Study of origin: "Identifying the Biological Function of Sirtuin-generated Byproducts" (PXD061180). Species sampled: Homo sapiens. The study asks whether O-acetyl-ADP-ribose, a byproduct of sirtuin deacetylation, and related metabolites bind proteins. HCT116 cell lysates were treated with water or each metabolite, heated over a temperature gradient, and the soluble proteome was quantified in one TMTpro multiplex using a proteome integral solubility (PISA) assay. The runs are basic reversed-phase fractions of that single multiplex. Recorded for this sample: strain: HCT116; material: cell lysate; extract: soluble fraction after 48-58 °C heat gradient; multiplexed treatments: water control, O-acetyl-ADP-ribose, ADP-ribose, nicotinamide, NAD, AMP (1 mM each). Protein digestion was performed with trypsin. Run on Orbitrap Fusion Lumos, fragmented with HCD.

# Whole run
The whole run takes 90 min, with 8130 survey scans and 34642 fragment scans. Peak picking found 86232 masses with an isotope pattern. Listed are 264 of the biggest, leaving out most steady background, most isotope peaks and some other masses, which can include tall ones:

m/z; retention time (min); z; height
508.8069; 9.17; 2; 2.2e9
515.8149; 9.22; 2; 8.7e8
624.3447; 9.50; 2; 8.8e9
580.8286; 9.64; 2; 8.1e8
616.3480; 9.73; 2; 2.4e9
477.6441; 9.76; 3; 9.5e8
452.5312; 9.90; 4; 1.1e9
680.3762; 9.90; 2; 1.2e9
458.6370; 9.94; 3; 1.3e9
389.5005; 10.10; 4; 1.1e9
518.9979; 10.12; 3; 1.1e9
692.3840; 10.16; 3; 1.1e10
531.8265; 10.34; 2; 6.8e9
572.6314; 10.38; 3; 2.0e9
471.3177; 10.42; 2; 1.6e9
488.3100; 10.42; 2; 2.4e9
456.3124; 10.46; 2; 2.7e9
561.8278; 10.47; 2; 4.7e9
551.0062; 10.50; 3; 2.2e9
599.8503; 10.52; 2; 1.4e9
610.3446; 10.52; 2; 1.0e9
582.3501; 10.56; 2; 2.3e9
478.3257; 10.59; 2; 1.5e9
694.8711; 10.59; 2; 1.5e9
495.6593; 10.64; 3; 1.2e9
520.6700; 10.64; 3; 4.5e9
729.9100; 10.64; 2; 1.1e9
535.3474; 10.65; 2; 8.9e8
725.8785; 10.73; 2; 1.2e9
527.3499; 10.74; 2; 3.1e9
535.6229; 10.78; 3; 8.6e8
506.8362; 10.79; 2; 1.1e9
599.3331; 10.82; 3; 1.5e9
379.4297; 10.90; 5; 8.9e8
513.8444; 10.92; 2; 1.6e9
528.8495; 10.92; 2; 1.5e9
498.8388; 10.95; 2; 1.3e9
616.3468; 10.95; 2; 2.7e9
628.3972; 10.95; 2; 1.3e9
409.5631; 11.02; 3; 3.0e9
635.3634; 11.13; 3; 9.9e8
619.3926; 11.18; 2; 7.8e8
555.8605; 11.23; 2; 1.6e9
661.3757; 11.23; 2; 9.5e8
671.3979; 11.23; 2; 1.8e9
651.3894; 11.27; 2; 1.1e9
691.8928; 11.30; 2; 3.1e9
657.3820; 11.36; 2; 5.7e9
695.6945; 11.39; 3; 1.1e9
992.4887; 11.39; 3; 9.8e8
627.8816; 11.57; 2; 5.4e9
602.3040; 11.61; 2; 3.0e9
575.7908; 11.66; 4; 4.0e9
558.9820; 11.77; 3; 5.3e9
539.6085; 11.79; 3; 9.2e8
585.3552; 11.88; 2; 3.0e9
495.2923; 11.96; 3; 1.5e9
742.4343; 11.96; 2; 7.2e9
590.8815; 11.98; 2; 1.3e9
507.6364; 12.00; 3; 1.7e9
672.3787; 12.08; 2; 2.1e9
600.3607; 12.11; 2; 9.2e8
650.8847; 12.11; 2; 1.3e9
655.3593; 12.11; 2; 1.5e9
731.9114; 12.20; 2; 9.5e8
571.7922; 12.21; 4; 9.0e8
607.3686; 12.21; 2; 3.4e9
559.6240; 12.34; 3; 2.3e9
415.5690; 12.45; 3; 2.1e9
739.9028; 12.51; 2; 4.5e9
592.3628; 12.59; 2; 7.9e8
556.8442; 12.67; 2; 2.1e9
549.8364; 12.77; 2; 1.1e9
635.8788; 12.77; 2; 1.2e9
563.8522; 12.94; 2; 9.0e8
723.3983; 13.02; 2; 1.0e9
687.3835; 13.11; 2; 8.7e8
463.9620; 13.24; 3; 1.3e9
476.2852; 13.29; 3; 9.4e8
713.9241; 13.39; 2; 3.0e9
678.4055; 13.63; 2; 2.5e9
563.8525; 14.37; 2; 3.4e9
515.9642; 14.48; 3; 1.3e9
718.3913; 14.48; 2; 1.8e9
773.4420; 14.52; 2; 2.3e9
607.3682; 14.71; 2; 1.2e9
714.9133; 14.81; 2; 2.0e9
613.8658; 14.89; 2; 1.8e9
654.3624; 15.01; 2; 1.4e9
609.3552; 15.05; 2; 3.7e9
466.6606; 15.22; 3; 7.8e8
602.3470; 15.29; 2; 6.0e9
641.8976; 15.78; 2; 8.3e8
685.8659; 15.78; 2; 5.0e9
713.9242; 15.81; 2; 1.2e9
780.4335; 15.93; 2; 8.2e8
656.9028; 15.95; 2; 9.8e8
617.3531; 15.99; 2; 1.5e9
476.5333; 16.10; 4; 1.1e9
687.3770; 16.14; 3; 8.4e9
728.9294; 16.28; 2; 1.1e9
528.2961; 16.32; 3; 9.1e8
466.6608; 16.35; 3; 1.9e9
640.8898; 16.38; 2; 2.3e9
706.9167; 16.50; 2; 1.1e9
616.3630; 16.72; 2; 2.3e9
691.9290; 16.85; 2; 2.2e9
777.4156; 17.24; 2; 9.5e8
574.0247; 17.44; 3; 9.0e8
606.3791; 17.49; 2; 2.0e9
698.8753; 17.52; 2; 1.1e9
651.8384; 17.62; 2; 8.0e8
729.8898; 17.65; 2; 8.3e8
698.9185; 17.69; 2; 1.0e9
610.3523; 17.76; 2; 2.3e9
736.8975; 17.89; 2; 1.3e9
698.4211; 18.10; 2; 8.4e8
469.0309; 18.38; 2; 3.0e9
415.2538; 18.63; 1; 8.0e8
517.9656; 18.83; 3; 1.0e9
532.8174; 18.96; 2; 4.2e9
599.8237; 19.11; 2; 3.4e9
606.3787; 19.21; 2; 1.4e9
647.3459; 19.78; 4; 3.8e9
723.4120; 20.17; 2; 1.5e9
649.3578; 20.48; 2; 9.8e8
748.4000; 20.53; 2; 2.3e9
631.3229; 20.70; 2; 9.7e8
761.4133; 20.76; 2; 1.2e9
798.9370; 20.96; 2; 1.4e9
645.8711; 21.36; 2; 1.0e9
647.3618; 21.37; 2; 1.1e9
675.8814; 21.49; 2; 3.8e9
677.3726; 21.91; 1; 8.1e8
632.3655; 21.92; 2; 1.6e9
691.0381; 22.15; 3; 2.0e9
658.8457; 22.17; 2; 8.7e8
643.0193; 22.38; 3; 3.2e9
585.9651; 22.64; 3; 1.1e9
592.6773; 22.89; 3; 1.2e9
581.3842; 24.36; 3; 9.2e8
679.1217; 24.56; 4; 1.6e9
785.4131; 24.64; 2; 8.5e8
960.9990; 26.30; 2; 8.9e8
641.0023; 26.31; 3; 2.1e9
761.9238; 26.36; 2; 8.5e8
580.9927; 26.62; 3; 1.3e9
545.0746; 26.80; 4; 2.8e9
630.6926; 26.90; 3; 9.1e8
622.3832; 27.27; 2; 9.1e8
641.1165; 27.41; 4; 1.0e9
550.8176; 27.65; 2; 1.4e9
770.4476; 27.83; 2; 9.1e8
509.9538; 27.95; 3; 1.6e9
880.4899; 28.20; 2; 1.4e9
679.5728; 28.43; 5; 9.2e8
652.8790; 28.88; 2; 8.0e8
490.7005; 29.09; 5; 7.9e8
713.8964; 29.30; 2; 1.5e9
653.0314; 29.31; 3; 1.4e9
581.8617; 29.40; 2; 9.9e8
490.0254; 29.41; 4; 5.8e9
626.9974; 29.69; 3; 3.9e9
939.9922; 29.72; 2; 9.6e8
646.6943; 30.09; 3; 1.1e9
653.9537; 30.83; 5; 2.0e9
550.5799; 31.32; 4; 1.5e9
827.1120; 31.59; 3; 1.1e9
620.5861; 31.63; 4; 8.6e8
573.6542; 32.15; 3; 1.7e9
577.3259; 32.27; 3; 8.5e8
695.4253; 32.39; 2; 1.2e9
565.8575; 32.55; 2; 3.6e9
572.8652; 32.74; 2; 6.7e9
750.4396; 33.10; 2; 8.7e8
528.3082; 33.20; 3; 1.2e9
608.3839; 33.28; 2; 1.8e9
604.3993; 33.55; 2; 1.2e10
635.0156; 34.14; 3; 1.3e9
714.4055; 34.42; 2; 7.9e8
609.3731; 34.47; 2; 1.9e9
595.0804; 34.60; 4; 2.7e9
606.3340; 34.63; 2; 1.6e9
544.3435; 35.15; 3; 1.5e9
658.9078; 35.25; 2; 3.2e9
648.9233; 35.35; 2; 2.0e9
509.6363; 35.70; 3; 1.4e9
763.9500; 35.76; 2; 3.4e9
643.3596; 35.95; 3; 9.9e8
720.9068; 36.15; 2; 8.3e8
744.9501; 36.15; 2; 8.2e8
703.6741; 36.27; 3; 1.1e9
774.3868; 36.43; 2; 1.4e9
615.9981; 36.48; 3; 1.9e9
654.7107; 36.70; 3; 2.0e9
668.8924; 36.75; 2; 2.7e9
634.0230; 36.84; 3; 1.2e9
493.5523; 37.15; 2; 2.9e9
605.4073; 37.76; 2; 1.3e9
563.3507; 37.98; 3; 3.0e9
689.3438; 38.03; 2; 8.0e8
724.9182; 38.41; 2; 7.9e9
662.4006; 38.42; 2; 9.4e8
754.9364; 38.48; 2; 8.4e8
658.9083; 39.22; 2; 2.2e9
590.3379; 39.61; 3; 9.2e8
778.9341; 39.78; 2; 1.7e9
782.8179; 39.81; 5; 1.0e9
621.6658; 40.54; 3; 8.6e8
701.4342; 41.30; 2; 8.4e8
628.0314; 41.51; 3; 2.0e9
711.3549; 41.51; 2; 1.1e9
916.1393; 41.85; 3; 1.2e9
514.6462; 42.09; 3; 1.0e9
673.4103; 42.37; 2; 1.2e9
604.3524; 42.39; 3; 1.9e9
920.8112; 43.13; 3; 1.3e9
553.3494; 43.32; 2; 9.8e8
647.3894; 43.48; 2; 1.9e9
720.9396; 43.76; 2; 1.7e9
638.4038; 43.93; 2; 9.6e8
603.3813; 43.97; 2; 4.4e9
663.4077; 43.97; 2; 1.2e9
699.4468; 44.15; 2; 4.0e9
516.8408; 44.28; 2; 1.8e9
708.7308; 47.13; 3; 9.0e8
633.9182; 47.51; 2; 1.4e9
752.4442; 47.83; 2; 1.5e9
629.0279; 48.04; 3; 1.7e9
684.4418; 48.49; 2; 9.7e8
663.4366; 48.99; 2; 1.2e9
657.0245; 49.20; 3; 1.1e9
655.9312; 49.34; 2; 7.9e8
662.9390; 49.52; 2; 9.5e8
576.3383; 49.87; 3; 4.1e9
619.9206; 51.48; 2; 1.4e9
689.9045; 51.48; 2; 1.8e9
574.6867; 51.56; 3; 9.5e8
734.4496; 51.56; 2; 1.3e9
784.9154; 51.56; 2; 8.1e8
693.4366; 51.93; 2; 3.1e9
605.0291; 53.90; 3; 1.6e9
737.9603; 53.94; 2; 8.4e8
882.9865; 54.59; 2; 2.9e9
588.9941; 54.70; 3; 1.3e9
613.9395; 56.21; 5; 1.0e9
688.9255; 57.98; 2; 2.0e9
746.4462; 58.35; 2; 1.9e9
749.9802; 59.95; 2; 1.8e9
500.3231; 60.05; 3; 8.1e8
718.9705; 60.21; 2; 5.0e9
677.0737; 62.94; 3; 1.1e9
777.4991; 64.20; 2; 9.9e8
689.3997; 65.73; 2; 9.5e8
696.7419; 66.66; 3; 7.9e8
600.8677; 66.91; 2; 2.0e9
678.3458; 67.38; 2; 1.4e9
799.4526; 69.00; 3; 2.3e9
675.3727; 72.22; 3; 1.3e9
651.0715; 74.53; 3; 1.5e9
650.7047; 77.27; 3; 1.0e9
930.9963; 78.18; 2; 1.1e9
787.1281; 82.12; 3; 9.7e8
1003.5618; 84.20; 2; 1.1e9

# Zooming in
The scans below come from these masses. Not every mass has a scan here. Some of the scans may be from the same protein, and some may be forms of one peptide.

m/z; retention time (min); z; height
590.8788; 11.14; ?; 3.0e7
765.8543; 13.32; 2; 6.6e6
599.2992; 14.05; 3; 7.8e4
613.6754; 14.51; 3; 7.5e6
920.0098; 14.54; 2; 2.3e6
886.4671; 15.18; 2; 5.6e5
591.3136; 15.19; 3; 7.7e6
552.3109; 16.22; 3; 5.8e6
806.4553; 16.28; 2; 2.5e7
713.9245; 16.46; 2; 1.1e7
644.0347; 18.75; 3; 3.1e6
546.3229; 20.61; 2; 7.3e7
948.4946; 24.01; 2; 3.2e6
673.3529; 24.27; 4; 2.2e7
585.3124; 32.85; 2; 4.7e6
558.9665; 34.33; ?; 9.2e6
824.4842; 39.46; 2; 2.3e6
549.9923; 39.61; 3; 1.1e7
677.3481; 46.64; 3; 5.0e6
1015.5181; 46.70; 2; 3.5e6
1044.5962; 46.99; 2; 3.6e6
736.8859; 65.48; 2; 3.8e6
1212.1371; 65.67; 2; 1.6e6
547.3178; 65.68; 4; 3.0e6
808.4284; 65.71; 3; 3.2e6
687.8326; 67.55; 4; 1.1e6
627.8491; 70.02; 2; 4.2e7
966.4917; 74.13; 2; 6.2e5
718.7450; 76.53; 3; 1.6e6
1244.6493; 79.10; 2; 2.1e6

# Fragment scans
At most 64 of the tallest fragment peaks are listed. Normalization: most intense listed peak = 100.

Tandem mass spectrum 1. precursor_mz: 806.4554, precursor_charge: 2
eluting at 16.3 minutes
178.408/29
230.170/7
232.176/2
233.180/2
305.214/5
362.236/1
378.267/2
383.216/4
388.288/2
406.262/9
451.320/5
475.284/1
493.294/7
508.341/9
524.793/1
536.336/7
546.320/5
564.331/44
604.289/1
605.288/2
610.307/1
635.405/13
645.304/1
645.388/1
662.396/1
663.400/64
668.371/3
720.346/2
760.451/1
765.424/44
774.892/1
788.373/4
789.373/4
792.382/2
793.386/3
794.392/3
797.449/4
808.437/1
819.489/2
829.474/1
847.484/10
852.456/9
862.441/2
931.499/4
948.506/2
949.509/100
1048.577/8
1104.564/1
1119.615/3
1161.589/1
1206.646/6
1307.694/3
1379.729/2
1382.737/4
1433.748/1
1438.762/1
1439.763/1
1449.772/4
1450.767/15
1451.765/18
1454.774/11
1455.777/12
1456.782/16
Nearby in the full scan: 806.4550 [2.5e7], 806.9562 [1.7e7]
Peptide: [TMTpro]-TSAVPSPC[Carbamidomethyl]GK[TMTpro]
Posterior probability: 0.99
Protein: Very long-chain specific acyl-CoA dehydrogenase, mitochondrial (ACADVL, P49748)
Fragment matches: 949.509 [y_6]; 663.400 [b_4]; 765.424 [y_4]; 564.331 [b_3]; 635.405 [a_4]; 847.484 [b_6]; 406.262 [b_1]; 508.341 [y_2]; 852.456 [y_5]; 1048.577 [y_7]; 536.336 [a_3]; 493.294 [b_2]; 1206.646 [y_9]; 451.320 [y_1]; 305.214 [intact tag]; 546.320 [b_3-H2O]; 931.499 [y_6-H2O]; 797.449 [precursor-H2O²⁺]; 668.371 [y_3]; 1119.615 [y_8]; 378.267 [a_1]; 819.489 [a_6]; 829.474 [b_6-H2O]; 1161.589 [b_9]; 760.451 [b_5]; 645.388 [b_4-H2O]; 475.284 [b_2-H2O]; 1104.564 [b_8]; 524.793 [y_7²⁺]

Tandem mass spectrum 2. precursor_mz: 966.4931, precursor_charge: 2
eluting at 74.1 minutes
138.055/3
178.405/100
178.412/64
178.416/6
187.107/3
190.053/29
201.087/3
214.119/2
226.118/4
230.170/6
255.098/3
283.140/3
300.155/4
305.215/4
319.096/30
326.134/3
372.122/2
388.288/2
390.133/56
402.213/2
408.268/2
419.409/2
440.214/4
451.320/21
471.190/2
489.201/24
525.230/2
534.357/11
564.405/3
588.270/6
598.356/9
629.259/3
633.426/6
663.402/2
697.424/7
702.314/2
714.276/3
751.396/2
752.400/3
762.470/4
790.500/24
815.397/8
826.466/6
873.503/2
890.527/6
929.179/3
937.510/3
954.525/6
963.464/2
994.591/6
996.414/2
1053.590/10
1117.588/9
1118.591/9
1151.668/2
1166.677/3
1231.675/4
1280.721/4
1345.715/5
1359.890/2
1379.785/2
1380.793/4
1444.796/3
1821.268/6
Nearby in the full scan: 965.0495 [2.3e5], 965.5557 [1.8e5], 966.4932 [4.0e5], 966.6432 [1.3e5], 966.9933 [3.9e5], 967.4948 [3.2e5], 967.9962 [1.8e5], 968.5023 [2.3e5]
Peptide: [Acetyl]-M[Oxidation]EAVVNLYQEVM[Oxidation]K[TMTpro]
Posterior probability: 0.99
Protein: Very long chain fatty acid elongase 1 (ELOVL1, Q9BW60)
Fragment matches: 390.133 [b_3]; 319.096 [b_2]; 190.053 [b_1]; 489.201 [b_4]; 451.320 [y_1]; 534.357 [y_2-CH4SO]; 1053.590 [y_6-CH4SO]; 1118.591 [y_6+i]; 598.356 [y_2]; 1117.588 [y_6]; 815.397 [b_7]; 697.424 [y_3]; 826.466 [y_4]; 890.527 [y_5-CH4SO]; 954.525 [y_5]; 588.270 [b_5]; 633.426 [y_3-CH4SO]; 1280.721 [y_8-CH4SO]; 305.215 [intact tag]; 300.155 [int EAV]; 762.470 [y_4-CH4SO]; 326.134 [b_3-CH4SO]; 255.098 [b_2-CH4SO]; 1166.677 [y_7-CH4SO]; 1379.785 [y_9-CH4SO]; 751.396 [b_7-CH4SO]; 372.122 [b_3-H2O]; 471.190 [b_4-H2O]; 702.314 [b_6]

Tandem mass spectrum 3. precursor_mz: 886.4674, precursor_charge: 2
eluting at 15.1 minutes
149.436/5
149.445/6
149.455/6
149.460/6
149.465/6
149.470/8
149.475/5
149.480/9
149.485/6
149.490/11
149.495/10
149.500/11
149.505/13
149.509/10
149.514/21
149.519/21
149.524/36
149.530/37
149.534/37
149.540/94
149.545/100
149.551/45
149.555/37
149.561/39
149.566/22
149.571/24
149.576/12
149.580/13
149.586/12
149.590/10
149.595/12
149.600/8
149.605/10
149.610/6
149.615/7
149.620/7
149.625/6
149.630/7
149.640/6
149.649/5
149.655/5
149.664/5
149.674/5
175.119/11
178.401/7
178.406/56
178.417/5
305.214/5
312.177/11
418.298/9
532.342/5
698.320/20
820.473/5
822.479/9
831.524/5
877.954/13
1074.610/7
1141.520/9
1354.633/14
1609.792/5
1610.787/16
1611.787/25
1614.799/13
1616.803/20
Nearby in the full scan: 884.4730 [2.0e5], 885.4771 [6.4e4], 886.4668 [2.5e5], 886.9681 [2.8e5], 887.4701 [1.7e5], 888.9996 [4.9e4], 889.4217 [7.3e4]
Peptide: [TMTpro]-LNVTVQDQEEHR
Posterior probability: 0.90
Protein: Ethanolamine kinase 1 (ETNK1, Q9HBU6)
Fragment matches: 698.320 [y_5]; 1354.633 [y_11]; 877.954 [precursor-NH3²⁺]; 312.177 [y_2]; 175.119 [y_1]; 418.298 [b_1]; 1141.520 [y_9]; 1074.610 [b_7]; 532.342 [b_2]; 831.524 [b_5]; 305.214 [intact tag]

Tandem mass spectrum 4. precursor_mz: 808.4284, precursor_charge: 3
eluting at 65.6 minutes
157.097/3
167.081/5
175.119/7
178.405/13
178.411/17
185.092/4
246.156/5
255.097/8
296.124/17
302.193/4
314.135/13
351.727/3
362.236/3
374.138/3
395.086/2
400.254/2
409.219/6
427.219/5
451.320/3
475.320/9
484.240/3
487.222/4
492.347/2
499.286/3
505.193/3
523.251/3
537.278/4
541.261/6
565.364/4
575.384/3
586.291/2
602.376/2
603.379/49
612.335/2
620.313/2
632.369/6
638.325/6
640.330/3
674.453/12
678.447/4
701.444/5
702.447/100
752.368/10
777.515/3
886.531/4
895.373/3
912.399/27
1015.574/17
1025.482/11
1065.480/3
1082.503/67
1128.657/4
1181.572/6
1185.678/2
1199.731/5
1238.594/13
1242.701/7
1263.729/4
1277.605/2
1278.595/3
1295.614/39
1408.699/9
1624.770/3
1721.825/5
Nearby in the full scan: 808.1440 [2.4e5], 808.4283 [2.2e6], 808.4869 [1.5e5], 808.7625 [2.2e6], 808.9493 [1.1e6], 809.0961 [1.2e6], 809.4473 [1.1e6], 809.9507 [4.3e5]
Peptide: [TMTpro]-GLQVPSELGGVGLC[Carbamidomethyl]NTQYAR
Posterior probability: 0.99
Protein: Very long-chain specific acyl-CoA dehydrogenase, mitochondrial (ACADVL, P49748)
Fragment matches: 702.447 [b_4]; 1082.503 [y_9]; 603.379 [b_3]; 1295.614 [y_12]; 912.399 [y_7]; 296.124 [int PSE-H2O]; 1015.574 [b_7]; 314.135 [int PSE]; 1238.594 [y_11]; 674.453 [a_4]; 1025.482 [y_8]; 752.368 [y_6]; 475.320 [b_2]; 1408.699 [y_13]; 1242.701 [b_10]; 175.119 [y_1]; 1181.572 [y_10]; 638.325 [y_5]; 409.219 [y_3]; 541.261 [int PSELGG]; 1721.825 [y_16]; 246.156 [y_2]; 167.081 [int PS-H2O]; 427.219 [int PSEL]; 185.092 [int PS]; 537.278 [y_4]; 886.531 [b_6]; 1128.657 [b_8]; 575.384 [a_3]; 484.240 [int PSELG]; 157.097 [int GV]; 1065.480 [y_9-NH3]; 362.236 [b_1]; 895.373 [y_7-NH3]; 1624.770 [y_15]; 1278.595 [y_12-NH3]; 1185.678 [b_9]; 1277.605 [y_12-H2O]; 620.313 [y_5-H2O]

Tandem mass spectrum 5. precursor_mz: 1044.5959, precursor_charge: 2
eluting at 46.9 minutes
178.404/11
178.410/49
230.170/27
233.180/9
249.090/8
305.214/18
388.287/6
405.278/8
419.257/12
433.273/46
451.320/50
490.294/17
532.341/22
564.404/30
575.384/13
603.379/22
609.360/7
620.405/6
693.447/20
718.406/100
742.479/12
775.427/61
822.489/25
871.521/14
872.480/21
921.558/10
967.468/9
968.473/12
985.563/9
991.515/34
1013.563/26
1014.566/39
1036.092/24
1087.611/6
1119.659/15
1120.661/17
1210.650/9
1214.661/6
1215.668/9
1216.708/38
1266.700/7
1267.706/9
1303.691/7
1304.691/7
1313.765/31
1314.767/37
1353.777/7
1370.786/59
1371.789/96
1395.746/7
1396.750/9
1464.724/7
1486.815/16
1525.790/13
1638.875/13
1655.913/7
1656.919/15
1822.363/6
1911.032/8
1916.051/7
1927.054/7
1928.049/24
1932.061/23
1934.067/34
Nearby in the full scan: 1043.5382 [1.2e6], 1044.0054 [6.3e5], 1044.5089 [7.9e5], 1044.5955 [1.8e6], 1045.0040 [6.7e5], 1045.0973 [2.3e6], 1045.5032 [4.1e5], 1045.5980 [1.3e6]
Peptide: [TMTpro]-QGLDGPPPTVEELK[TMTpro]
Posterior probability: 0.99
Protein: Tumor necrosis factor alpha-induced protein 2 (TNFAIP2, Q03169)
Fragment matches: 718.406 [b_4]; 1371.789 [y_10+i]; 775.427 [b_5]; 1370.786 [y_10]; 451.320 [y_1]; 433.273 [b_1]; 1216.708 [y_8]; 1314.767 [y_9+i]; 1313.765 [y_9]; 564.404 [y_2]; 822.489 [y_4]; 603.379 [b_3]; 872.480 [b_6]; 693.447 [y_3]; 305.214 [intact tag]; 1120.661 [y_7+i]; 490.294 [b_2]; 1119.659 [y_7]; 575.384 [a_3]; 921.558 [y_5]; 1267.706 [b_10+i]; 1396.750 [b_11+i]; 405.278 [a_1]; 1655.913 [y_13]; 1395.746 [b_11]; 1266.700 [b_10]

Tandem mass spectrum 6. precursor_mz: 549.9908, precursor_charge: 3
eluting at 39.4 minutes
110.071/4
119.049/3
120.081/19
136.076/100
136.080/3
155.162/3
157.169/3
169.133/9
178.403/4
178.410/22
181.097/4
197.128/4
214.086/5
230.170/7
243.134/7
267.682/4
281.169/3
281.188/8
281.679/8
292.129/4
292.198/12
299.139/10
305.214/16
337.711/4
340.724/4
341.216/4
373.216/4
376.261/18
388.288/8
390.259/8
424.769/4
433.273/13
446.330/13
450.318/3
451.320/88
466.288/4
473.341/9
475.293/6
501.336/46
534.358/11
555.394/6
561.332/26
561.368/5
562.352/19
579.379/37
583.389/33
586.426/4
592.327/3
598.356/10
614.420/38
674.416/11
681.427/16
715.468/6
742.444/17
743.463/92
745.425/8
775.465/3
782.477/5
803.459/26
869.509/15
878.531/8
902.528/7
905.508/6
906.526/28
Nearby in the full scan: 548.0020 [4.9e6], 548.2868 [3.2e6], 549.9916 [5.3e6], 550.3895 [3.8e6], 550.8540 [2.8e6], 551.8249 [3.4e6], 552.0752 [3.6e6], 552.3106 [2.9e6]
Peptide: [TMTpro]-PVLEYYQK[TMTpro]
Posterior probability: 0.99
Protein: GTP:AMP phosphotransferase AK3, mitochondrial (AK3, Q9UIJ7)
Fragment matches: 136.076 [Y immonium]; 743.463 [b_4]; 451.320 [y_1]; 501.336 [b_2]; 614.420 [b_3]; 579.379 [y_2]; 906.526 [b_5]; 562.352 [y_2-NH3]; 742.444 [y_3]; 305.214 [intact tag]; 473.341 [a_2]; 878.531 [a_5]; 281.679 [y_2-NH3²⁺]; 243.134 [int LE]; 715.468 [a_4]; 905.508 [y_4]; 561.368 [y_2-H2O]; 292.129 [int YQ]; 586.426 [a_3]

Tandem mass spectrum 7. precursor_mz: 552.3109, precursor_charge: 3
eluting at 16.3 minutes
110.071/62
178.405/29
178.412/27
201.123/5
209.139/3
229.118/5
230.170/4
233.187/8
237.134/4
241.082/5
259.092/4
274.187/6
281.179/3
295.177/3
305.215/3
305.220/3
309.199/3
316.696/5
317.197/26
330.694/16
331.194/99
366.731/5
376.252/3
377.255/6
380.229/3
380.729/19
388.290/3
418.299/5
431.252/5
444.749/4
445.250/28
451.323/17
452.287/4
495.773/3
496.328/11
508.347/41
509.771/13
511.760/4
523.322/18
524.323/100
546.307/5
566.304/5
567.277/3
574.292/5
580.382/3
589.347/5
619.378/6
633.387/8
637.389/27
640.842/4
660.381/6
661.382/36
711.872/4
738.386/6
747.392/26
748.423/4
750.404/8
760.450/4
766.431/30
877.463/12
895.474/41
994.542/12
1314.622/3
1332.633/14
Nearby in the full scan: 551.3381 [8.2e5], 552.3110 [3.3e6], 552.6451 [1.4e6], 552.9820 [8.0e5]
Peptide: [TMTpro]-LENVENLLHNR
Posterior probability: 0.50
Not ruled out: other, probability 0.50
Protein: Protein ZNF767 (ZNF767P, Q75MW2), if the peptide is right
Fragment matches: 110.071 [H immonium]; 895.474 [y_7]; 661.382 [b_3]; 766.431 [y_6]; 994.542 [y_8]; 877.463 [y_7-H2O]; 633.387 [a_3]; 546.307 [precursor-H2O³⁺]; 418.299 [b_1]; 760.450 [b_4]; 305.215 [intact tag]

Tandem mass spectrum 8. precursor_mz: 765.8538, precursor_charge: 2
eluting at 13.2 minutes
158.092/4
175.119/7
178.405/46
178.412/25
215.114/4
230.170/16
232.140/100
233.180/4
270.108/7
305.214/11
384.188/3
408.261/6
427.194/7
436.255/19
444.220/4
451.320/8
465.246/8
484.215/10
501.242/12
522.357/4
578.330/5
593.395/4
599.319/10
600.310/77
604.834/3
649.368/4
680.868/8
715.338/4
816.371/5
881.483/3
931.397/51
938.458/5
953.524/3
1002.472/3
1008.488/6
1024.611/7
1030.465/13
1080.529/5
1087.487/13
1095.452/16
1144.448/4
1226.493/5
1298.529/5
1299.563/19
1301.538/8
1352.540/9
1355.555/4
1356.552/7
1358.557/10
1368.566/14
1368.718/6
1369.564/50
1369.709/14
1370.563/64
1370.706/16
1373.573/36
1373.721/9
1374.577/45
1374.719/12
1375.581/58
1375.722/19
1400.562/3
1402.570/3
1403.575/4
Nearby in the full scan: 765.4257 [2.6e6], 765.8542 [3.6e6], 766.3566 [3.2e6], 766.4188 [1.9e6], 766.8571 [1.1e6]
Peptide: [TMTpro]-MYGC[Carbamidomethyl]DVGPDGR
Posterior probability: 0.99
Protein: HLA class I histocompatibility antigen, B alpha chain (HLA-B, P01889)
Fragment matches: 232.140 [y_2]; 600.310 [y_6]; 931.397 [b_5]; 1299.563 [b_9]; 436.255 [b_1]; 1095.452 [y_10]; 1030.465 [b_6]; 1087.487 [b_7]; 501.242 [y_5]; 305.214 [intact tag]; 484.215 [y_5-NH3]; 599.319 [b_2]; 175.119 [y_1]; 427.194 [y_4-NH3]; 270.108 [int GPD]; 408.261 [a_1]; 816.371 [b_4]; 715.338 [y_7]; 215.114 [y_2-NH3]; 158.092 [y_1-NH3]; 444.220 [y_4]; 1002.472 [a_6]

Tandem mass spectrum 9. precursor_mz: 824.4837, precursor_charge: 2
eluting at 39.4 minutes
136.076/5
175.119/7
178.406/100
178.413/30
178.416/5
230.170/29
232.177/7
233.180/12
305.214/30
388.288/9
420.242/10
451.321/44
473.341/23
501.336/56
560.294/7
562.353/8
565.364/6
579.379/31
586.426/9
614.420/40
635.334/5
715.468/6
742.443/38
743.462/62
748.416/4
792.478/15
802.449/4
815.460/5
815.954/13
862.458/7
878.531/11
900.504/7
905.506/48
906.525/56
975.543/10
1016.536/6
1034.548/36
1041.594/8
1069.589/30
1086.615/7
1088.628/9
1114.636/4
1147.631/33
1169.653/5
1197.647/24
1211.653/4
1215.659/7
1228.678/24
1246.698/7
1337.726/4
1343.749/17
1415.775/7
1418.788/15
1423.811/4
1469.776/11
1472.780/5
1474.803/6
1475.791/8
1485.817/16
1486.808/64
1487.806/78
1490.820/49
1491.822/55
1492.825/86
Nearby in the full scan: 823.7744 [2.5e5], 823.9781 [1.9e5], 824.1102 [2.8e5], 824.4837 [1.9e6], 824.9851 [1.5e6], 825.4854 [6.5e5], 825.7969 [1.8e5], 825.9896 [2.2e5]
Same neutral mass as scan 6, at another charge and at about the same time. Recurring here: scan 6's b_2, b_3, b_4, b_5, y_1, y_2, y_3 and y_4.
Peptide: [TMTpro]-PVLEYYQK[TMTpro]
Posterior probability: 0.99
Protein: GTP:AMP phosphotransferase AK3, mitochondrial (AK3, Q9UIJ7)
Fragment matches: 743.462 [b_4]; 906.525 [b_5]; 501.336 [b_2]; 905.506 [y_4]; 451.321 [y_1]; 614.420 [b_3]; 742.443 [y_3]; 1034.548 [y_5]; 1147.631 [y_6]; 579.379 [y_2]; 305.214 [intact tag]; 1069.589 [b_6]; 1197.647 [b_7]; 1228.678 [y_7-H2O]; 473.341 [a_2]; 878.531 [a_5]; 586.426 [a_3]; 562.353 [y_2-NH3]; 1041.594 [a_6]; 1246.698 [y_7]; 715.468 [a_4]; 1016.536 [y_5-H2O]; 136.076 [Y immonium]; 1169.653 [a_7]

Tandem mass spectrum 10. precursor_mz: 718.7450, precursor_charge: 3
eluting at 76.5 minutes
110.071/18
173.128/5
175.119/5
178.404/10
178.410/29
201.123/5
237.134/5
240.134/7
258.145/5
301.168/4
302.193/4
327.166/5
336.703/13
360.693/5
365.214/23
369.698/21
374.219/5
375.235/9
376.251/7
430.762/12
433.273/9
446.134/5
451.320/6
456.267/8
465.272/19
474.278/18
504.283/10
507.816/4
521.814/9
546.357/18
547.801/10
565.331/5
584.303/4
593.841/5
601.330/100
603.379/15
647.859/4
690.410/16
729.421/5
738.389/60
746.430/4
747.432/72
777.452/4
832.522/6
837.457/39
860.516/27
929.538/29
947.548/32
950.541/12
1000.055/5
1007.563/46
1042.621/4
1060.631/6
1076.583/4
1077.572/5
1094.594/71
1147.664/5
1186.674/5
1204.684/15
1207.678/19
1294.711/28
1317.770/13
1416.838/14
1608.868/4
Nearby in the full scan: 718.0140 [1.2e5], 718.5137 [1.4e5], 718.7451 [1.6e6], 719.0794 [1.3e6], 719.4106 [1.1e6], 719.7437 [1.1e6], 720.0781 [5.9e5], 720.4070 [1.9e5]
Peptide: [TMTpro]-AGLGSGLSLSGLVHPELSR
Posterior probability: 0.99
Protein: Very long-chain specific acyl-CoA dehydrogenase, mitochondrial (ACADVL, P49748)
Fragment matches: 601.330 [y_5]; 747.432 [b_6]; 1094.594 [y_10]; 738.389 [y_6]; 1007.563 [y_9]; 837.457 [y_7]; 947.548 [b_8]; 929.538 [b_8-H2O]; 1294.711 [y_12]; 860.516 [b_7]; 369.698 [y_6²⁺]; 1207.678 [y_11]; 110.071 [H immonium]; 546.357 [b_3]; 690.410 [b_5]; 603.379 [b_4]; 1204.684 [b_11]; 1416.838 [b_13]; 1317.770 [b_12]; 950.541 [y_8]; 547.801 [y_10²⁺]; 433.273 [b_2]; 375.235 [y_3]; 240.134 [int LGS-H2O]; 376.251 [b_1]; 832.522 [a_7]; 1060.631 [b_9]; 258.145 [int LGS]; 175.119 [y_1]; 173.128 [int LS-CO]; 1147.664 [b_10]; 201.123 [int LS]; 1186.674 [b_11-H2O]; 729.421 [b_6-H2O]; 1077.572 [y_10-NH3]; 360.693 [y_6-H2O²⁺]; 237.134 [int VH]; 1042.621 [b_9-H2O]; 777.452 [b_14²⁺]; 647.859 [y_12²⁺]; 1608.868 [y_16]; 584.303 [y_5-NH3]; 1076.583 [y_10-H2O]; 301.168 [y_5²⁺]

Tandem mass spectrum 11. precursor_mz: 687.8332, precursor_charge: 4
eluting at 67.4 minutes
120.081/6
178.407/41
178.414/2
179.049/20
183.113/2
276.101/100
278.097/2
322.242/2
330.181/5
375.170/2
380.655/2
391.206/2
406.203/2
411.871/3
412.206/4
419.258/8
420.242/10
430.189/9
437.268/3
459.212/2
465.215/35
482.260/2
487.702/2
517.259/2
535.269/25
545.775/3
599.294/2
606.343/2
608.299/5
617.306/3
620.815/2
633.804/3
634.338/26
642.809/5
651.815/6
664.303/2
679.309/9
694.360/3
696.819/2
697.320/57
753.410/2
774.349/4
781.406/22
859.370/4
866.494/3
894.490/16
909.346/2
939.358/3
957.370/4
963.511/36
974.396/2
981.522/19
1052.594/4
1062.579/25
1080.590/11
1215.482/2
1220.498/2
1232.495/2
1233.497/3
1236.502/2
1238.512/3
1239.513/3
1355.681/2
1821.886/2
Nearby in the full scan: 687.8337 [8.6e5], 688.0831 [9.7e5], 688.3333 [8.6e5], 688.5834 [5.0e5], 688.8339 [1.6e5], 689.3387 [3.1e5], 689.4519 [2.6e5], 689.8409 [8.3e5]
Peptide: none found

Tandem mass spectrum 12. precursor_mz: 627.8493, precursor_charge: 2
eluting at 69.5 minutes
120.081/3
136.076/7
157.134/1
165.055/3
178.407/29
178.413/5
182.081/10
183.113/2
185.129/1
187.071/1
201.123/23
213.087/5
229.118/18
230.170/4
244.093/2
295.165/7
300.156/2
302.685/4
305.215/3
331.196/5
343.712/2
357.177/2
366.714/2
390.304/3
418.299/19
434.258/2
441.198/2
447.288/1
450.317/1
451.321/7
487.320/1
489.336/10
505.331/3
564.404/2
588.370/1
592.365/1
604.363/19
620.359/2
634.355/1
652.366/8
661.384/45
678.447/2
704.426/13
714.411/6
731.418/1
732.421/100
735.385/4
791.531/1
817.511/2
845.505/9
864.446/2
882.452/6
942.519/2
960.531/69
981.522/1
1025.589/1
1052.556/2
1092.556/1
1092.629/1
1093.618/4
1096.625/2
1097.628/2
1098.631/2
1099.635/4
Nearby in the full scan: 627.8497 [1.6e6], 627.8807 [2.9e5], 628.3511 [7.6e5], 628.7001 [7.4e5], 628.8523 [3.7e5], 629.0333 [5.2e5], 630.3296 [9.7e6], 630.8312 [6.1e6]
Peptide: [TMTpro]-LADGAIDLY
Posterior probability: 0.99
Protein: Very long-chain specific acyl-CoA dehydrogenase, mitochondrial (ACADVL, P49748)
Fragment matches: 732.421 [b_5]; 960.531 [b_7]; 661.384 [b_4]; 201.123 [int ID-CO]; 418.299 [b_1]; 604.363 [b_3]; 229.118 [int ID]; 704.426 [a_5]; 489.336 [b_2]; 182.081 [y_1]; 845.505 [b_6]; 295.165 [y_2]; 136.076 [Y immonium]; 714.411 [b_5-H2O]; 390.304 [a_1]; 305.215 [intact tag]; 244.093 [int ADG]; 300.156 [int AID]; 817.511 [a_6]; 942.519 [b_7-H2O]; 357.177 [int DGAI]; 157.134 [int AI-CO]; 185.129 [int AI]; 187.071 [int AD]

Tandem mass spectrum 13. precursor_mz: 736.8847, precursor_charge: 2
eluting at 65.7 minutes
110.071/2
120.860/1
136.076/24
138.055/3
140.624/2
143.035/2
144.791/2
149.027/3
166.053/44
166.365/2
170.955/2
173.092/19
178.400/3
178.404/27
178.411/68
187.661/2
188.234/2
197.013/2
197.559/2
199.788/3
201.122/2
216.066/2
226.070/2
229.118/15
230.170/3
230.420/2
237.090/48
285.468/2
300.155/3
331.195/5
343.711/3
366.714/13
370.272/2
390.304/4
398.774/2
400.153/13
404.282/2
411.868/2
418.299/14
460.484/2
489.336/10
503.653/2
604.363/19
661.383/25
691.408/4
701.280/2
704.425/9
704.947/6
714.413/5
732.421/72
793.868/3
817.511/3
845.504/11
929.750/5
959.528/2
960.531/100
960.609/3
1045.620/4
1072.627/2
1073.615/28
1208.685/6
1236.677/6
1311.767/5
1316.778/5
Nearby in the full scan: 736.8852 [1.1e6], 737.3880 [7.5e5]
Against scan 12, the neutral mass is about 218.07 Da heavier. Shared peaks include scan 12's b_1, b_2, b_3, b_4, b_5, b_6 and b_7. Moved by the same mass: scan 12's y_1 to 400.153 (y_3 here).
Peptide: [TMTpro]-LADGAIDLYAM[Oxidation]
Posterior probability: 0.99
Protein: Very long-chain specific acyl-CoA dehydrogenase, mitochondrial (ACADVL, P49748)
Fragment matches: 960.531 [b_7]; 732.421 [b_5]; 237.090 [y_2]; 166.053 [y_1]; 1073.615 [b_8]; 661.383 [b_4]; 136.076 [Y immonium]; 604.363 [b_3]; 173.092 [y_2-CH4SO]; 229.118 [int ID]; 418.299 [b_1]; 400.153 [y_3]; 845.504 [b_6]; 489.336 [b_2]; 704.425 [a_5]; 1236.677 [b_9]; 1208.685 [a_9]; 714.413 [b_5-H2O]; 1045.620 [a_8]; 390.304 [a_1]; 300.155 [int AID]; 817.511 [a_6]; 201.122 [int ID-CO]

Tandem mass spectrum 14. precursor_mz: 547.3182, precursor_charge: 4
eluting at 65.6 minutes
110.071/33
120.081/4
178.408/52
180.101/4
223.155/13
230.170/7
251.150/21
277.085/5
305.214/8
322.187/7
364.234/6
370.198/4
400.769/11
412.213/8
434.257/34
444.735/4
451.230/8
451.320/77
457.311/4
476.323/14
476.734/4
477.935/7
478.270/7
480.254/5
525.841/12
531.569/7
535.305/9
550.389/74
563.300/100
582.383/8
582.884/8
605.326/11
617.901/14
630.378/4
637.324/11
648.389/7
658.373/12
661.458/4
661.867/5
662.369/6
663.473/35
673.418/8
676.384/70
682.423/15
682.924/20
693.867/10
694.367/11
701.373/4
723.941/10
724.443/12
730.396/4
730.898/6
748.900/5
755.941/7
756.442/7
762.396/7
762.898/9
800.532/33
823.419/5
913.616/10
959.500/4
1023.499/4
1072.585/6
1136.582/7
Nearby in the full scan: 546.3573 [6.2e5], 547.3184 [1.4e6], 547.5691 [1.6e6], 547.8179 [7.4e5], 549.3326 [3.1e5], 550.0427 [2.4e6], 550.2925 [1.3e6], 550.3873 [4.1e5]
Peptide: [TMTpro]-EELM[Oxidation]EALHLHLVK[TMTpro]
Posterior probability: 0.99
Protein: Tumor necrosis factor alpha-induced protein 2 (TNFAIP2, Q03169)
Fragment matches: 563.300 [b_2]; 451.320 [y_1]; 550.389 [y_2]; 676.384 [b_3]; 663.473 [y_3]; 434.257 [b_1]; 800.532 [y_4]; 110.071 [H immonium]; 251.150 [int LH]; 682.924 [y_9²⁺+i]; 682.423 [y_9²⁺]; 617.901 [y_8²⁺]; 223.155 [int LH-CO]; 525.841 [y_6²⁺]; 658.373 [b_3-H2O]; 724.443 [y_10-CH4SO²⁺+i]; 400.769 [y_4²⁺]; 637.324 [b_8²⁺]; 694.367 [b_9²⁺+i]; 723.941 [y_10-CH4SO²⁺]; 693.867 [b_9²⁺]; 913.616 [y_5]; 535.305 [a_2]; 762.898 [b_10²⁺+i]; 305.214 [intact tag]; 582.884 [y_7²⁺+i]; 451.230 [int EALH]; 582.383 [y_7²⁺]; 673.418 [y_9-H2O²⁺]; 756.442 [y_10²⁺+i]; 322.187 [int ALH]; 762.396 [b_10²⁺]; 648.389 [a_3]; 755.941 [y_10²⁺]; 1136.582 [b_7]; 364.234 [int LHL]; 1072.585 [b_7-CH4SO]; 823.419 [b_4]; 277.085 [int M[Oxidation]E]; 959.500 [b_6-CH4SO]; 457.311 [y_5²⁺]; 1023.499 [b_6]

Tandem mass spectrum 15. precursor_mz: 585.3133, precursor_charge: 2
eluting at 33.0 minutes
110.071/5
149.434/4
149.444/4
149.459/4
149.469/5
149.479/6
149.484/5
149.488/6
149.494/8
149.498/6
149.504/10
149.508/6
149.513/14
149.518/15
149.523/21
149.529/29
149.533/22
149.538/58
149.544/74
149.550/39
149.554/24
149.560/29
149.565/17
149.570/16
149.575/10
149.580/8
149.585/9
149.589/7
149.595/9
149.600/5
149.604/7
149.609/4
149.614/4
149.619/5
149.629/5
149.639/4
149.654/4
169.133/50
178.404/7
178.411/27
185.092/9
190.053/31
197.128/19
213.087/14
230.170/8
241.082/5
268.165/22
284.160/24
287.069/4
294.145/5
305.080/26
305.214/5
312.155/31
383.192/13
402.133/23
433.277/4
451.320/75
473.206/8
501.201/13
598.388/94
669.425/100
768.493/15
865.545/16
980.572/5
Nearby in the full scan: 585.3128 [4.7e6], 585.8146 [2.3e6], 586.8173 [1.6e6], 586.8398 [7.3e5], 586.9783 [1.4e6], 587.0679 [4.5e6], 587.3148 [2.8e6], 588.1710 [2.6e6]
Peptide: [Acetyl]-M[Oxidation]DPVAFK[TMTpro]
Posterior probability: 0.99
Protein: Zinc finger protein 440 (ZNF440, Q8IYI8)
Fragment matches: 669.425 [y_3]; 598.388 [y_2]; 451.320 [y_1]; 190.053 [b_1]; 312.155 [int DPV]; 305.080 [b_2]; 402.133 [b_3]; 268.165 [int PVA]; 865.545 [y_5]; 768.493 [y_4]; 383.192 [int DPVA]; 501.201 [b_4]; 473.206 [a_4]; 241.082 [b_2-CH4SO]; 980.572 [y_6]; 305.214 [intact tag]; 433.277 [y_5²⁺]; 287.069 [b_2-H2O]

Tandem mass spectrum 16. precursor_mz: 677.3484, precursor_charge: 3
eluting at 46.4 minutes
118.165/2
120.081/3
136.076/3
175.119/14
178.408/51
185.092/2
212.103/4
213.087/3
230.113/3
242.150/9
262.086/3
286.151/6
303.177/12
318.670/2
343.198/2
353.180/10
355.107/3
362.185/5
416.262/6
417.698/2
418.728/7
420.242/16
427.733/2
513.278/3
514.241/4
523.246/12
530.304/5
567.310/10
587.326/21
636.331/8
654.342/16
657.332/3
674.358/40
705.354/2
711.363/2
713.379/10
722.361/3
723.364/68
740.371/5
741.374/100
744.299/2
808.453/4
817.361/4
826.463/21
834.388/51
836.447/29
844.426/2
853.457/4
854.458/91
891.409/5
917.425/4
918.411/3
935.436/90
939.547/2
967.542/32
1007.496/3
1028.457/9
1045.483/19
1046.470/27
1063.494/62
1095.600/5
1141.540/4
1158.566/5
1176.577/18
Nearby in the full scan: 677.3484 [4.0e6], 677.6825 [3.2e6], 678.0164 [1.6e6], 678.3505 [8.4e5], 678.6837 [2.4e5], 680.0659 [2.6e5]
Peptide: [TMTpro]-DFSSIIQTC[Carbamidomethyl]SGNIQR
Posterior probability: 0.99
Protein: Syntaxin-12 (STX12, Q86Y82)
Fragment matches: 741.374 [b_4]; 854.458 [b_5]; 935.436 [y_8]; 723.364 [b_4-H2O]; 1063.494 [y_9]; 834.388 [y_7]; 674.358 [y_6]; 967.542 [b_6]; 836.447 [b_5-H2O]; 1046.470 [y_9-NH3]; 826.463 [a_5]; 587.326 [y_5]; 1045.483 [y_9-H2O]; 1176.577 [y_10]; 654.342 [b_3]; 420.242 [b_1]; 175.119 [y_1]; 303.177 [y_2]; 523.246 [y_9-H2O²⁺]; 713.379 [a_4]; 567.310 [b_2]; 242.150 [int IQ]; 636.331 [b_3-H2O]; 416.262 [y_3]; 286.151 [y_2-NH3]; 530.304 [y_4]; 1095.600 [b_7]; 1158.566 [y_10-H2O]; 212.103 [int QT-H2O]; 917.425 [y_8-H2O]; 817.361 [y_7-NH3]; 230.113 [int QT]; 918.411 [y_8-NH3]; 120.081 [F immonium]; 262.086 [int TC[Carbamidomethyl]]; 513.278 [y_4-NH3]; 657.332 [y_6-NH3]; 939.547 [a_6]; 343.198 [int IQT]; 417.698 [y_7²⁺]

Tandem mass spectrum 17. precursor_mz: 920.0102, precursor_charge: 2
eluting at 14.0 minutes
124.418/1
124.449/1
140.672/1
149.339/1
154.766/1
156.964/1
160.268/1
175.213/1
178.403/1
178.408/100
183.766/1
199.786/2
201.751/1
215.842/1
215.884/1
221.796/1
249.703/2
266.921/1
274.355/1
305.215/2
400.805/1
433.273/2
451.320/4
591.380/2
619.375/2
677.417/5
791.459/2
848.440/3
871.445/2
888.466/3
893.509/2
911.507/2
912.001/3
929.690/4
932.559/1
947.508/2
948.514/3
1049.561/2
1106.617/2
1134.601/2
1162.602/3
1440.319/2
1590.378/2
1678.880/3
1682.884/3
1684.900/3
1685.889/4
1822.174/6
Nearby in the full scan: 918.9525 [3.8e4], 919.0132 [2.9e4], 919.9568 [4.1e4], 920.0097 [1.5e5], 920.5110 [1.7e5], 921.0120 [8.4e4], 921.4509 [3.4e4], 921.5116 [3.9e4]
Peptide: [TMTpro]-QSVDNVTNPEK[TMTpro]
Posterior probability: 0.90
Protein: SR-related and CTD-associated factor 8 (SCAF8, Q9UPN6)
Fragment matches: 677.417 [y_3]; 451.320 [y_1]; 1162.602 [b_8]; 848.440 [b_5]; 791.459 [y_4]; 433.273 [b_1]; 619.375 [b_3]; 1134.601 [a_8]; 305.215 [intact tag]; 947.508 [b_6]; 591.380 [a_3]

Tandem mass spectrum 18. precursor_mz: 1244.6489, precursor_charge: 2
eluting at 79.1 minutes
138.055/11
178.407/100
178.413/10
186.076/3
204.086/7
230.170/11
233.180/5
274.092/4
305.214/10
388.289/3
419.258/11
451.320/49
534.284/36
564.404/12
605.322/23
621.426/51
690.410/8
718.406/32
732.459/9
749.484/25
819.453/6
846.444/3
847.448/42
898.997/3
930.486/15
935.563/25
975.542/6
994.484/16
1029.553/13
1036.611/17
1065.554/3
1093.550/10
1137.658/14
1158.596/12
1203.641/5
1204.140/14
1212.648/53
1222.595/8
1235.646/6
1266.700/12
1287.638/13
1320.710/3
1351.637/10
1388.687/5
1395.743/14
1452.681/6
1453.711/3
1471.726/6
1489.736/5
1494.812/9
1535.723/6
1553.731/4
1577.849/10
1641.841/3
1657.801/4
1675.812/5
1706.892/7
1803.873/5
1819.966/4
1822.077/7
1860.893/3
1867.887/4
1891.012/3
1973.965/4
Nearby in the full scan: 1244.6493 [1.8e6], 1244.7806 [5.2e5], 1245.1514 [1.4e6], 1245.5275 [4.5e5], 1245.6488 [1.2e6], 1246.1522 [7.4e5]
Peptide: [TMTpro]-NDALEM[Oxidation]VEETTWQGLK[TMTpro]
Posterior probability: 0.99
Protein: Very long-chain specific acyl-CoA dehydrogenase, mitochondrial (ACADVL, P49748)
Fragment matches: 1212.648 [precursor-CH4SO²⁺]; 621.426 [y_3]; 451.320 [y_1]; 847.448 [b_5]; 534.284 [b_2]; 718.406 [b_4]; 749.484 [y_4]; 935.563 [y_5]; 605.322 [b_3]; 1036.611 [y_6]; 994.484 [b_6]; 930.486 [b_6-CH4SO]; 1395.743 [y_9]; 1137.658 [y_7]; 1029.553 [b_7-CH4SO]; 1287.638 [b_9-CH4SO]; 564.404 [y_2]; 1158.596 [b_8-CH4SO]; 1266.700 [y_8]; 419.258 [b_1]; 1093.550 [b_7]; 1577.849 [y_11-CH4SO]; 305.214 [intact tag]; 1351.637 [b_9]; 1494.812 [y_10]; 732.459 [y_4-NH3]; 1222.595 [b_8]; 690.410 [a_4]; 1706.892 [y_12-CH4SO]; 819.453 [a_5]; 1452.681 [b_10]; 1235.646 [precursor-H2O²⁺]; 1535.723 [b_11-H2O]; 1803.873 [b_13-CH4SO]; 1489.736 [b_11-CH4SO]; 1388.687 [b_10-CH4SO]; 1675.812 [b_12-CH4SO]; 1553.731 [b_11]; 1973.965 [b_15-CH4SO]; 1819.966 [y_13-CH4SO]; 1891.012 [y_14-CH4SO]; 1641.841 [y_11]; 1065.554 [a_7]; 1860.893 [b_14-CH4SO]

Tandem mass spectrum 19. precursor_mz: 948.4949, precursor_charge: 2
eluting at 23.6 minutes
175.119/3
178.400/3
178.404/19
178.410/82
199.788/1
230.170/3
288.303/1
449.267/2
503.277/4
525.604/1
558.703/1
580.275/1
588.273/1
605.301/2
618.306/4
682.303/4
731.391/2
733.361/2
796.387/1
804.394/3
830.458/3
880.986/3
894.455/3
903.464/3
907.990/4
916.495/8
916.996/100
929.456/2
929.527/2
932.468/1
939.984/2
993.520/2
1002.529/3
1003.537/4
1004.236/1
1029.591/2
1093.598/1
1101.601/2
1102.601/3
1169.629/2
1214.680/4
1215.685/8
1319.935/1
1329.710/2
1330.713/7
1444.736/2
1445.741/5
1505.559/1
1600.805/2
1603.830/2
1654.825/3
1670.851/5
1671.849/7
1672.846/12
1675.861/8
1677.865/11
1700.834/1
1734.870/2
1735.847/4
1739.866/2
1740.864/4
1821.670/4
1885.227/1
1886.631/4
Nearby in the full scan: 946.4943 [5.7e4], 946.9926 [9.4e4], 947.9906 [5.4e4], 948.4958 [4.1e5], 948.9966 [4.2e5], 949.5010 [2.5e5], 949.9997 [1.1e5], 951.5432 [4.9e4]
Peptide: [TMTpro]-M[Oxidation]DDIVVVAQGSQASR
Posterior probability: 0.90
Protein: BLOC-1-related complex subunit 5 (BORCS5, Q969J3)
Fragment matches: 916.495 [precursor-CH4SO²⁺]; 682.303 [b_3]; 1214.680 [y_12]; 618.306 [b_3-CH4SO]; 1003.537 [y_10+i]; 503.277 [b_2-CH4SO]; 903.464 [y_9]; 804.394 [y_8]; 894.455 [b_5]; 1002.529 [y_10]; 830.458 [b_5-CH4SO]; 175.119 [y_1]; 929.527 [b_6-CH4SO]; 1444.736 [y_14]; 1101.601 [y_11]; 605.301 [y_6]; 993.520 [b_6]; 731.391 [b_4-CH4SO]; 1329.710 [y_13]; 939.984 [precursor-NH3²⁺]; 733.361 [y_7]; 588.273 [y_6-NH3]

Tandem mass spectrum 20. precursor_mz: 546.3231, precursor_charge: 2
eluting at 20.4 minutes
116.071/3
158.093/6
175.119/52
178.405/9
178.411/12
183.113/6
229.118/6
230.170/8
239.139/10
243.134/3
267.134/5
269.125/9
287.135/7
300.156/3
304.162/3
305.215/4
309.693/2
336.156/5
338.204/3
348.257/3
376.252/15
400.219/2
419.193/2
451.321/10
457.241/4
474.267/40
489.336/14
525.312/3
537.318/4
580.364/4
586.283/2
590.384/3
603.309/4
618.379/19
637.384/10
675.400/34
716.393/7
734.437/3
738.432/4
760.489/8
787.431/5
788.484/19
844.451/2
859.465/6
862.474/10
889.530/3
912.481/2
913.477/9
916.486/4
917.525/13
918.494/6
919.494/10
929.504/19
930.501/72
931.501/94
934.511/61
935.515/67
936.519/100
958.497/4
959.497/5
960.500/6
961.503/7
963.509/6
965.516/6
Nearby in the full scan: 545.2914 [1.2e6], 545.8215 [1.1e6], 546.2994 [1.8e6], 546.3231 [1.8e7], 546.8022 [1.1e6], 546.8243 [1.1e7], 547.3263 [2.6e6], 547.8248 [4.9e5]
Peptide: [TMTpro]-ALEGLER
Posterior probability: 0.99
Protein: Acyl-coenzyme A diphosphatase NUDT19 (NUDT19, A8MXV4)
Fragment matches: 175.119 [y_1]; 474.267 [y_4]; 675.400 [b_4]; 788.484 [b_5]; 618.379 [b_3]; 376.252 [b_1]; 489.336 [b_2]; 917.525 [b_6]; 760.489 [a_5]; 287.135 [y_2-NH3]; 716.393 [y_6]; 158.093 [y_1-NH3]; 537.318 [precursor-H2O²⁺]; 603.309 [y_5]; 457.241 [y_4-NH3]; 305.215 [intact tag]; 300.156 [int LEG]; 348.257 [a_1]; 889.530 [a_6]; 304.162 [y_2]; 590.384 [a_3]; 586.283 [y_5-NH3]; 400.219 [y_3-NH3]

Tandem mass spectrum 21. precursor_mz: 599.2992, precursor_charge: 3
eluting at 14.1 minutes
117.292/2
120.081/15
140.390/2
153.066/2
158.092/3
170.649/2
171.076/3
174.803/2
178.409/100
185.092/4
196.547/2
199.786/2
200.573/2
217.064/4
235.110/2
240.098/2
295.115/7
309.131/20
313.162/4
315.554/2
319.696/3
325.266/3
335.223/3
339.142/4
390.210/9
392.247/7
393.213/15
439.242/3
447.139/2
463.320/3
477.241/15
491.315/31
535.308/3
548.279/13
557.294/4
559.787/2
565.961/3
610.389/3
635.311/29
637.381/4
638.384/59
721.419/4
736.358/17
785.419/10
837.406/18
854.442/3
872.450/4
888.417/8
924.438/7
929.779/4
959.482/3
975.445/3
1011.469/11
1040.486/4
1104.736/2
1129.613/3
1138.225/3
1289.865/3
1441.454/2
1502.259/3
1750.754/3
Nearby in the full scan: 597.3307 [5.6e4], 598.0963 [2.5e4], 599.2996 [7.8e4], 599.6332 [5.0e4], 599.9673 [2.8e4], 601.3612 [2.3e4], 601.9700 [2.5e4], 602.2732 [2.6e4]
Peptide: [TMTpro]-SVFM[Oxidation]SSTTSASGTGR
Posterior probability: 0.99
Protein: E3 UFM1-protein ligase 1 (UFL1, O94874)
Fragment matches: 638.384 [b_3]; 491.315 [b_2]; 635.311 [y_7]; 837.406 [y_9]; 736.358 [y_8]; 477.241 [y_5]; 120.081 [F immonium]; 548.279 [y_6]; 1011.469 [y_11]; 785.419 [b_4]; 390.210 [y_4]; 392.247 [b_1]; 924.438 [y_10]; 872.450 [b_5]; 721.419 [b_4-CH4SO]; 959.482 [b_6]; 854.442 [b_5-H2O]; 158.092 [y_1-NH3]; 463.320 [a_2]; 610.389 [a_3]

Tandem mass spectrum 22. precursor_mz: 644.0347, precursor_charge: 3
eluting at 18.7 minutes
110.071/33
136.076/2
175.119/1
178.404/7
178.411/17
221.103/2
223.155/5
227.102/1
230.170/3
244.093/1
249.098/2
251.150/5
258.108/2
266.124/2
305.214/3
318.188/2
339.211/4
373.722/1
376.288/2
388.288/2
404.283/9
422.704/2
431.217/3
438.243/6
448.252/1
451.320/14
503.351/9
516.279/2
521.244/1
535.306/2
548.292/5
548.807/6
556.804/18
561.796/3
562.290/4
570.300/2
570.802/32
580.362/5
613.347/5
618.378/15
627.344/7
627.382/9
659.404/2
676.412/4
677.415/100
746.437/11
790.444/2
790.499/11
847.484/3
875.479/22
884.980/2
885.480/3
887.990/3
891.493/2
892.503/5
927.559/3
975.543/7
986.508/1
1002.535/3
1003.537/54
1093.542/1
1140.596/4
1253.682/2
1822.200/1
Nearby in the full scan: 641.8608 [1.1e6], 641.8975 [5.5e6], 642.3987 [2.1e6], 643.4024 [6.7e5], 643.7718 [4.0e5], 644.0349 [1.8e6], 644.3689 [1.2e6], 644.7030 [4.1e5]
Peptide: [TMTpro]-VVDQEQHLPEK[TMTpro]
Posterior probability: 0.99
Protein: Intermembrane lipid transfer protein VPS13A (VPS13A, Q96RL7)
Fragment matches: 677.415 [y_3]; 1003.537 [b_6]; 110.071 [H immonium]; 570.802 [b_7²⁺]; 875.479 [b_5]; 618.378 [b_3]; 451.320 [y_1]; 790.499 [y_4]; 746.437 [b_4]; 503.351 [b_2]; 404.283 [b_1]; 627.344 [b_8²⁺]; 975.543 [a_6]; 438.243 [y_8³⁺]; 580.362 [y_2]; 251.150 [int HL]; 223.155 [int HL-CO]; 1140.596 [b_7]; 562.290 [b_7-NH3²⁺]; 339.211 [y_3²⁺]; 305.214 [intact tag]; 847.484 [a_5]; 927.559 [y_5]; 561.796 [b_7-H2O²⁺]; 1253.682 [b_8]; 376.288 [a_1]; 266.124 [int QH]; 258.108 [int QE]; 659.404 [y_3-H2O]; 227.102 [int PE]; 244.093 [int DQ]; 986.508 [b_6-NH3]

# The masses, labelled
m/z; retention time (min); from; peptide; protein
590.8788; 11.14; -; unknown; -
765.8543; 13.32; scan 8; [TMTpro]-MYGC[Carbamidomethyl]DVGPDGR; HLA-B
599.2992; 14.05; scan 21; [TMTpro]-SVFM[Oxidation]SSTTSASGTGR; UFL1
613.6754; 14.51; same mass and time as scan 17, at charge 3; [TMTpro]-QSVDNVTNPEK[TMTpro]; SCAF8
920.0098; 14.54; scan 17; [TMTpro]-QSVDNVTNPEK[TMTpro]; SCAF8
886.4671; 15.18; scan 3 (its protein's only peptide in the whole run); [TMTpro]-LNVTVQDQEEHR; ETNK1 (rests on one peptide)
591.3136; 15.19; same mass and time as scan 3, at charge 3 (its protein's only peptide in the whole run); [TMTpro]-LNVTVQDQEEHR; ETNK1 (rests on one peptide)
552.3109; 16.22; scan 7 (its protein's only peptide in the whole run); [TMTpro]-LENVENLLHNR (uncertain); ZNF767P, if the peptide is right (rests on one peptide)
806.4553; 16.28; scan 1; [TMTpro]-TSAVPSPC[Carbamidomethyl]GK[TMTpro]; ACADVL
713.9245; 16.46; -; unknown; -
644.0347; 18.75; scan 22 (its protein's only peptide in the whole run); [TMTpro]-VVDQEQHLPEK[TMTpro]; VPS13A (rests on one peptide)
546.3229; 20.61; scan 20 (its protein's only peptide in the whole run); [TMTpro]-ALEGLER; NUDT19 (rests on one peptide)
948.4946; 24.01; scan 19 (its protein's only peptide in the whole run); [TMTpro]-M[Oxidation]DDIVVVAQGSQASR; BORCS5 (rests on one peptide)
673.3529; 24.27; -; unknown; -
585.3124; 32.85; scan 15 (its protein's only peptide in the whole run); [Acetyl]-M[Oxidation]DPVAFK[TMTpro]; ZNF440 (rests on one peptide)
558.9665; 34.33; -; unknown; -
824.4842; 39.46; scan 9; [TMTpro]-PVLEYYQK[TMTpro]; AK3
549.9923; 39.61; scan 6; [TMTpro]-PVLEYYQK[TMTpro]; AK3
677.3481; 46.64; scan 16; [TMTpro]-DFSSIIQTC[Carbamidomethyl]SGNIQR; STX12
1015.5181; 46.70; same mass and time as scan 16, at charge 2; [TMTpro]-DFSSIIQTC[Carbamidomethyl]SGNIQR; STX12
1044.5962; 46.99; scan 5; [TMTpro]-QGLDGPPPTVEELK[TMTpro]; TNFAIP2
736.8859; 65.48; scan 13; [TMTpro]-LADGAIDLYAM[Oxidation]; ACADVL
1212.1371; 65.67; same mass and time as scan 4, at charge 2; [TMTpro]-GLQVPSELGGVGLC[Carbamidomethyl]NTQYAR; ACADVL
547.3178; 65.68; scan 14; [TMTpro]-EELM[Oxidation]EALHLHLVK[TMTpro]; TNFAIP2
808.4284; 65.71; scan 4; [TMTpro]-GLQVPSELGGVGLC[Carbamidomethyl]NTQYAR; ACADVL
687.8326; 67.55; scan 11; unknown; -
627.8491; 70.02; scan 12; [TMTpro]-LADGAIDLY; ACADVL
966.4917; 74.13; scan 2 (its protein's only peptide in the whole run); [Acetyl]-M[Oxidation]EAVVNLYQEVM[Oxidation]K[TMTpro]; ELOVL1 (rests on one peptide)
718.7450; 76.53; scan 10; [TMTpro]-AGLGSGLSLSGLVHPELSR; ACADVL
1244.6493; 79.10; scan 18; [TMTpro]-NDALEM[Oxidation]VEETTWQGLK[TMTpro]; ACADVL

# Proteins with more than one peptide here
- Scans 1, 4, 10, 12, 13 and 18: 6 peptides of Very long-chain specific acyl-CoA dehydrogenase, mitochondrial (ACADVL, P49748). These scans cover residues 122-137, 143-162, 230-239, 513-531 and 568-578 of its 655 residues.
- Scans 5 and 14: 2 peptides of Tumor necrosis factor alpha-induced protein 2 (TNFAIP2, Q03169). These scans cover residues 70-83 and 515-527 of its 654 residues.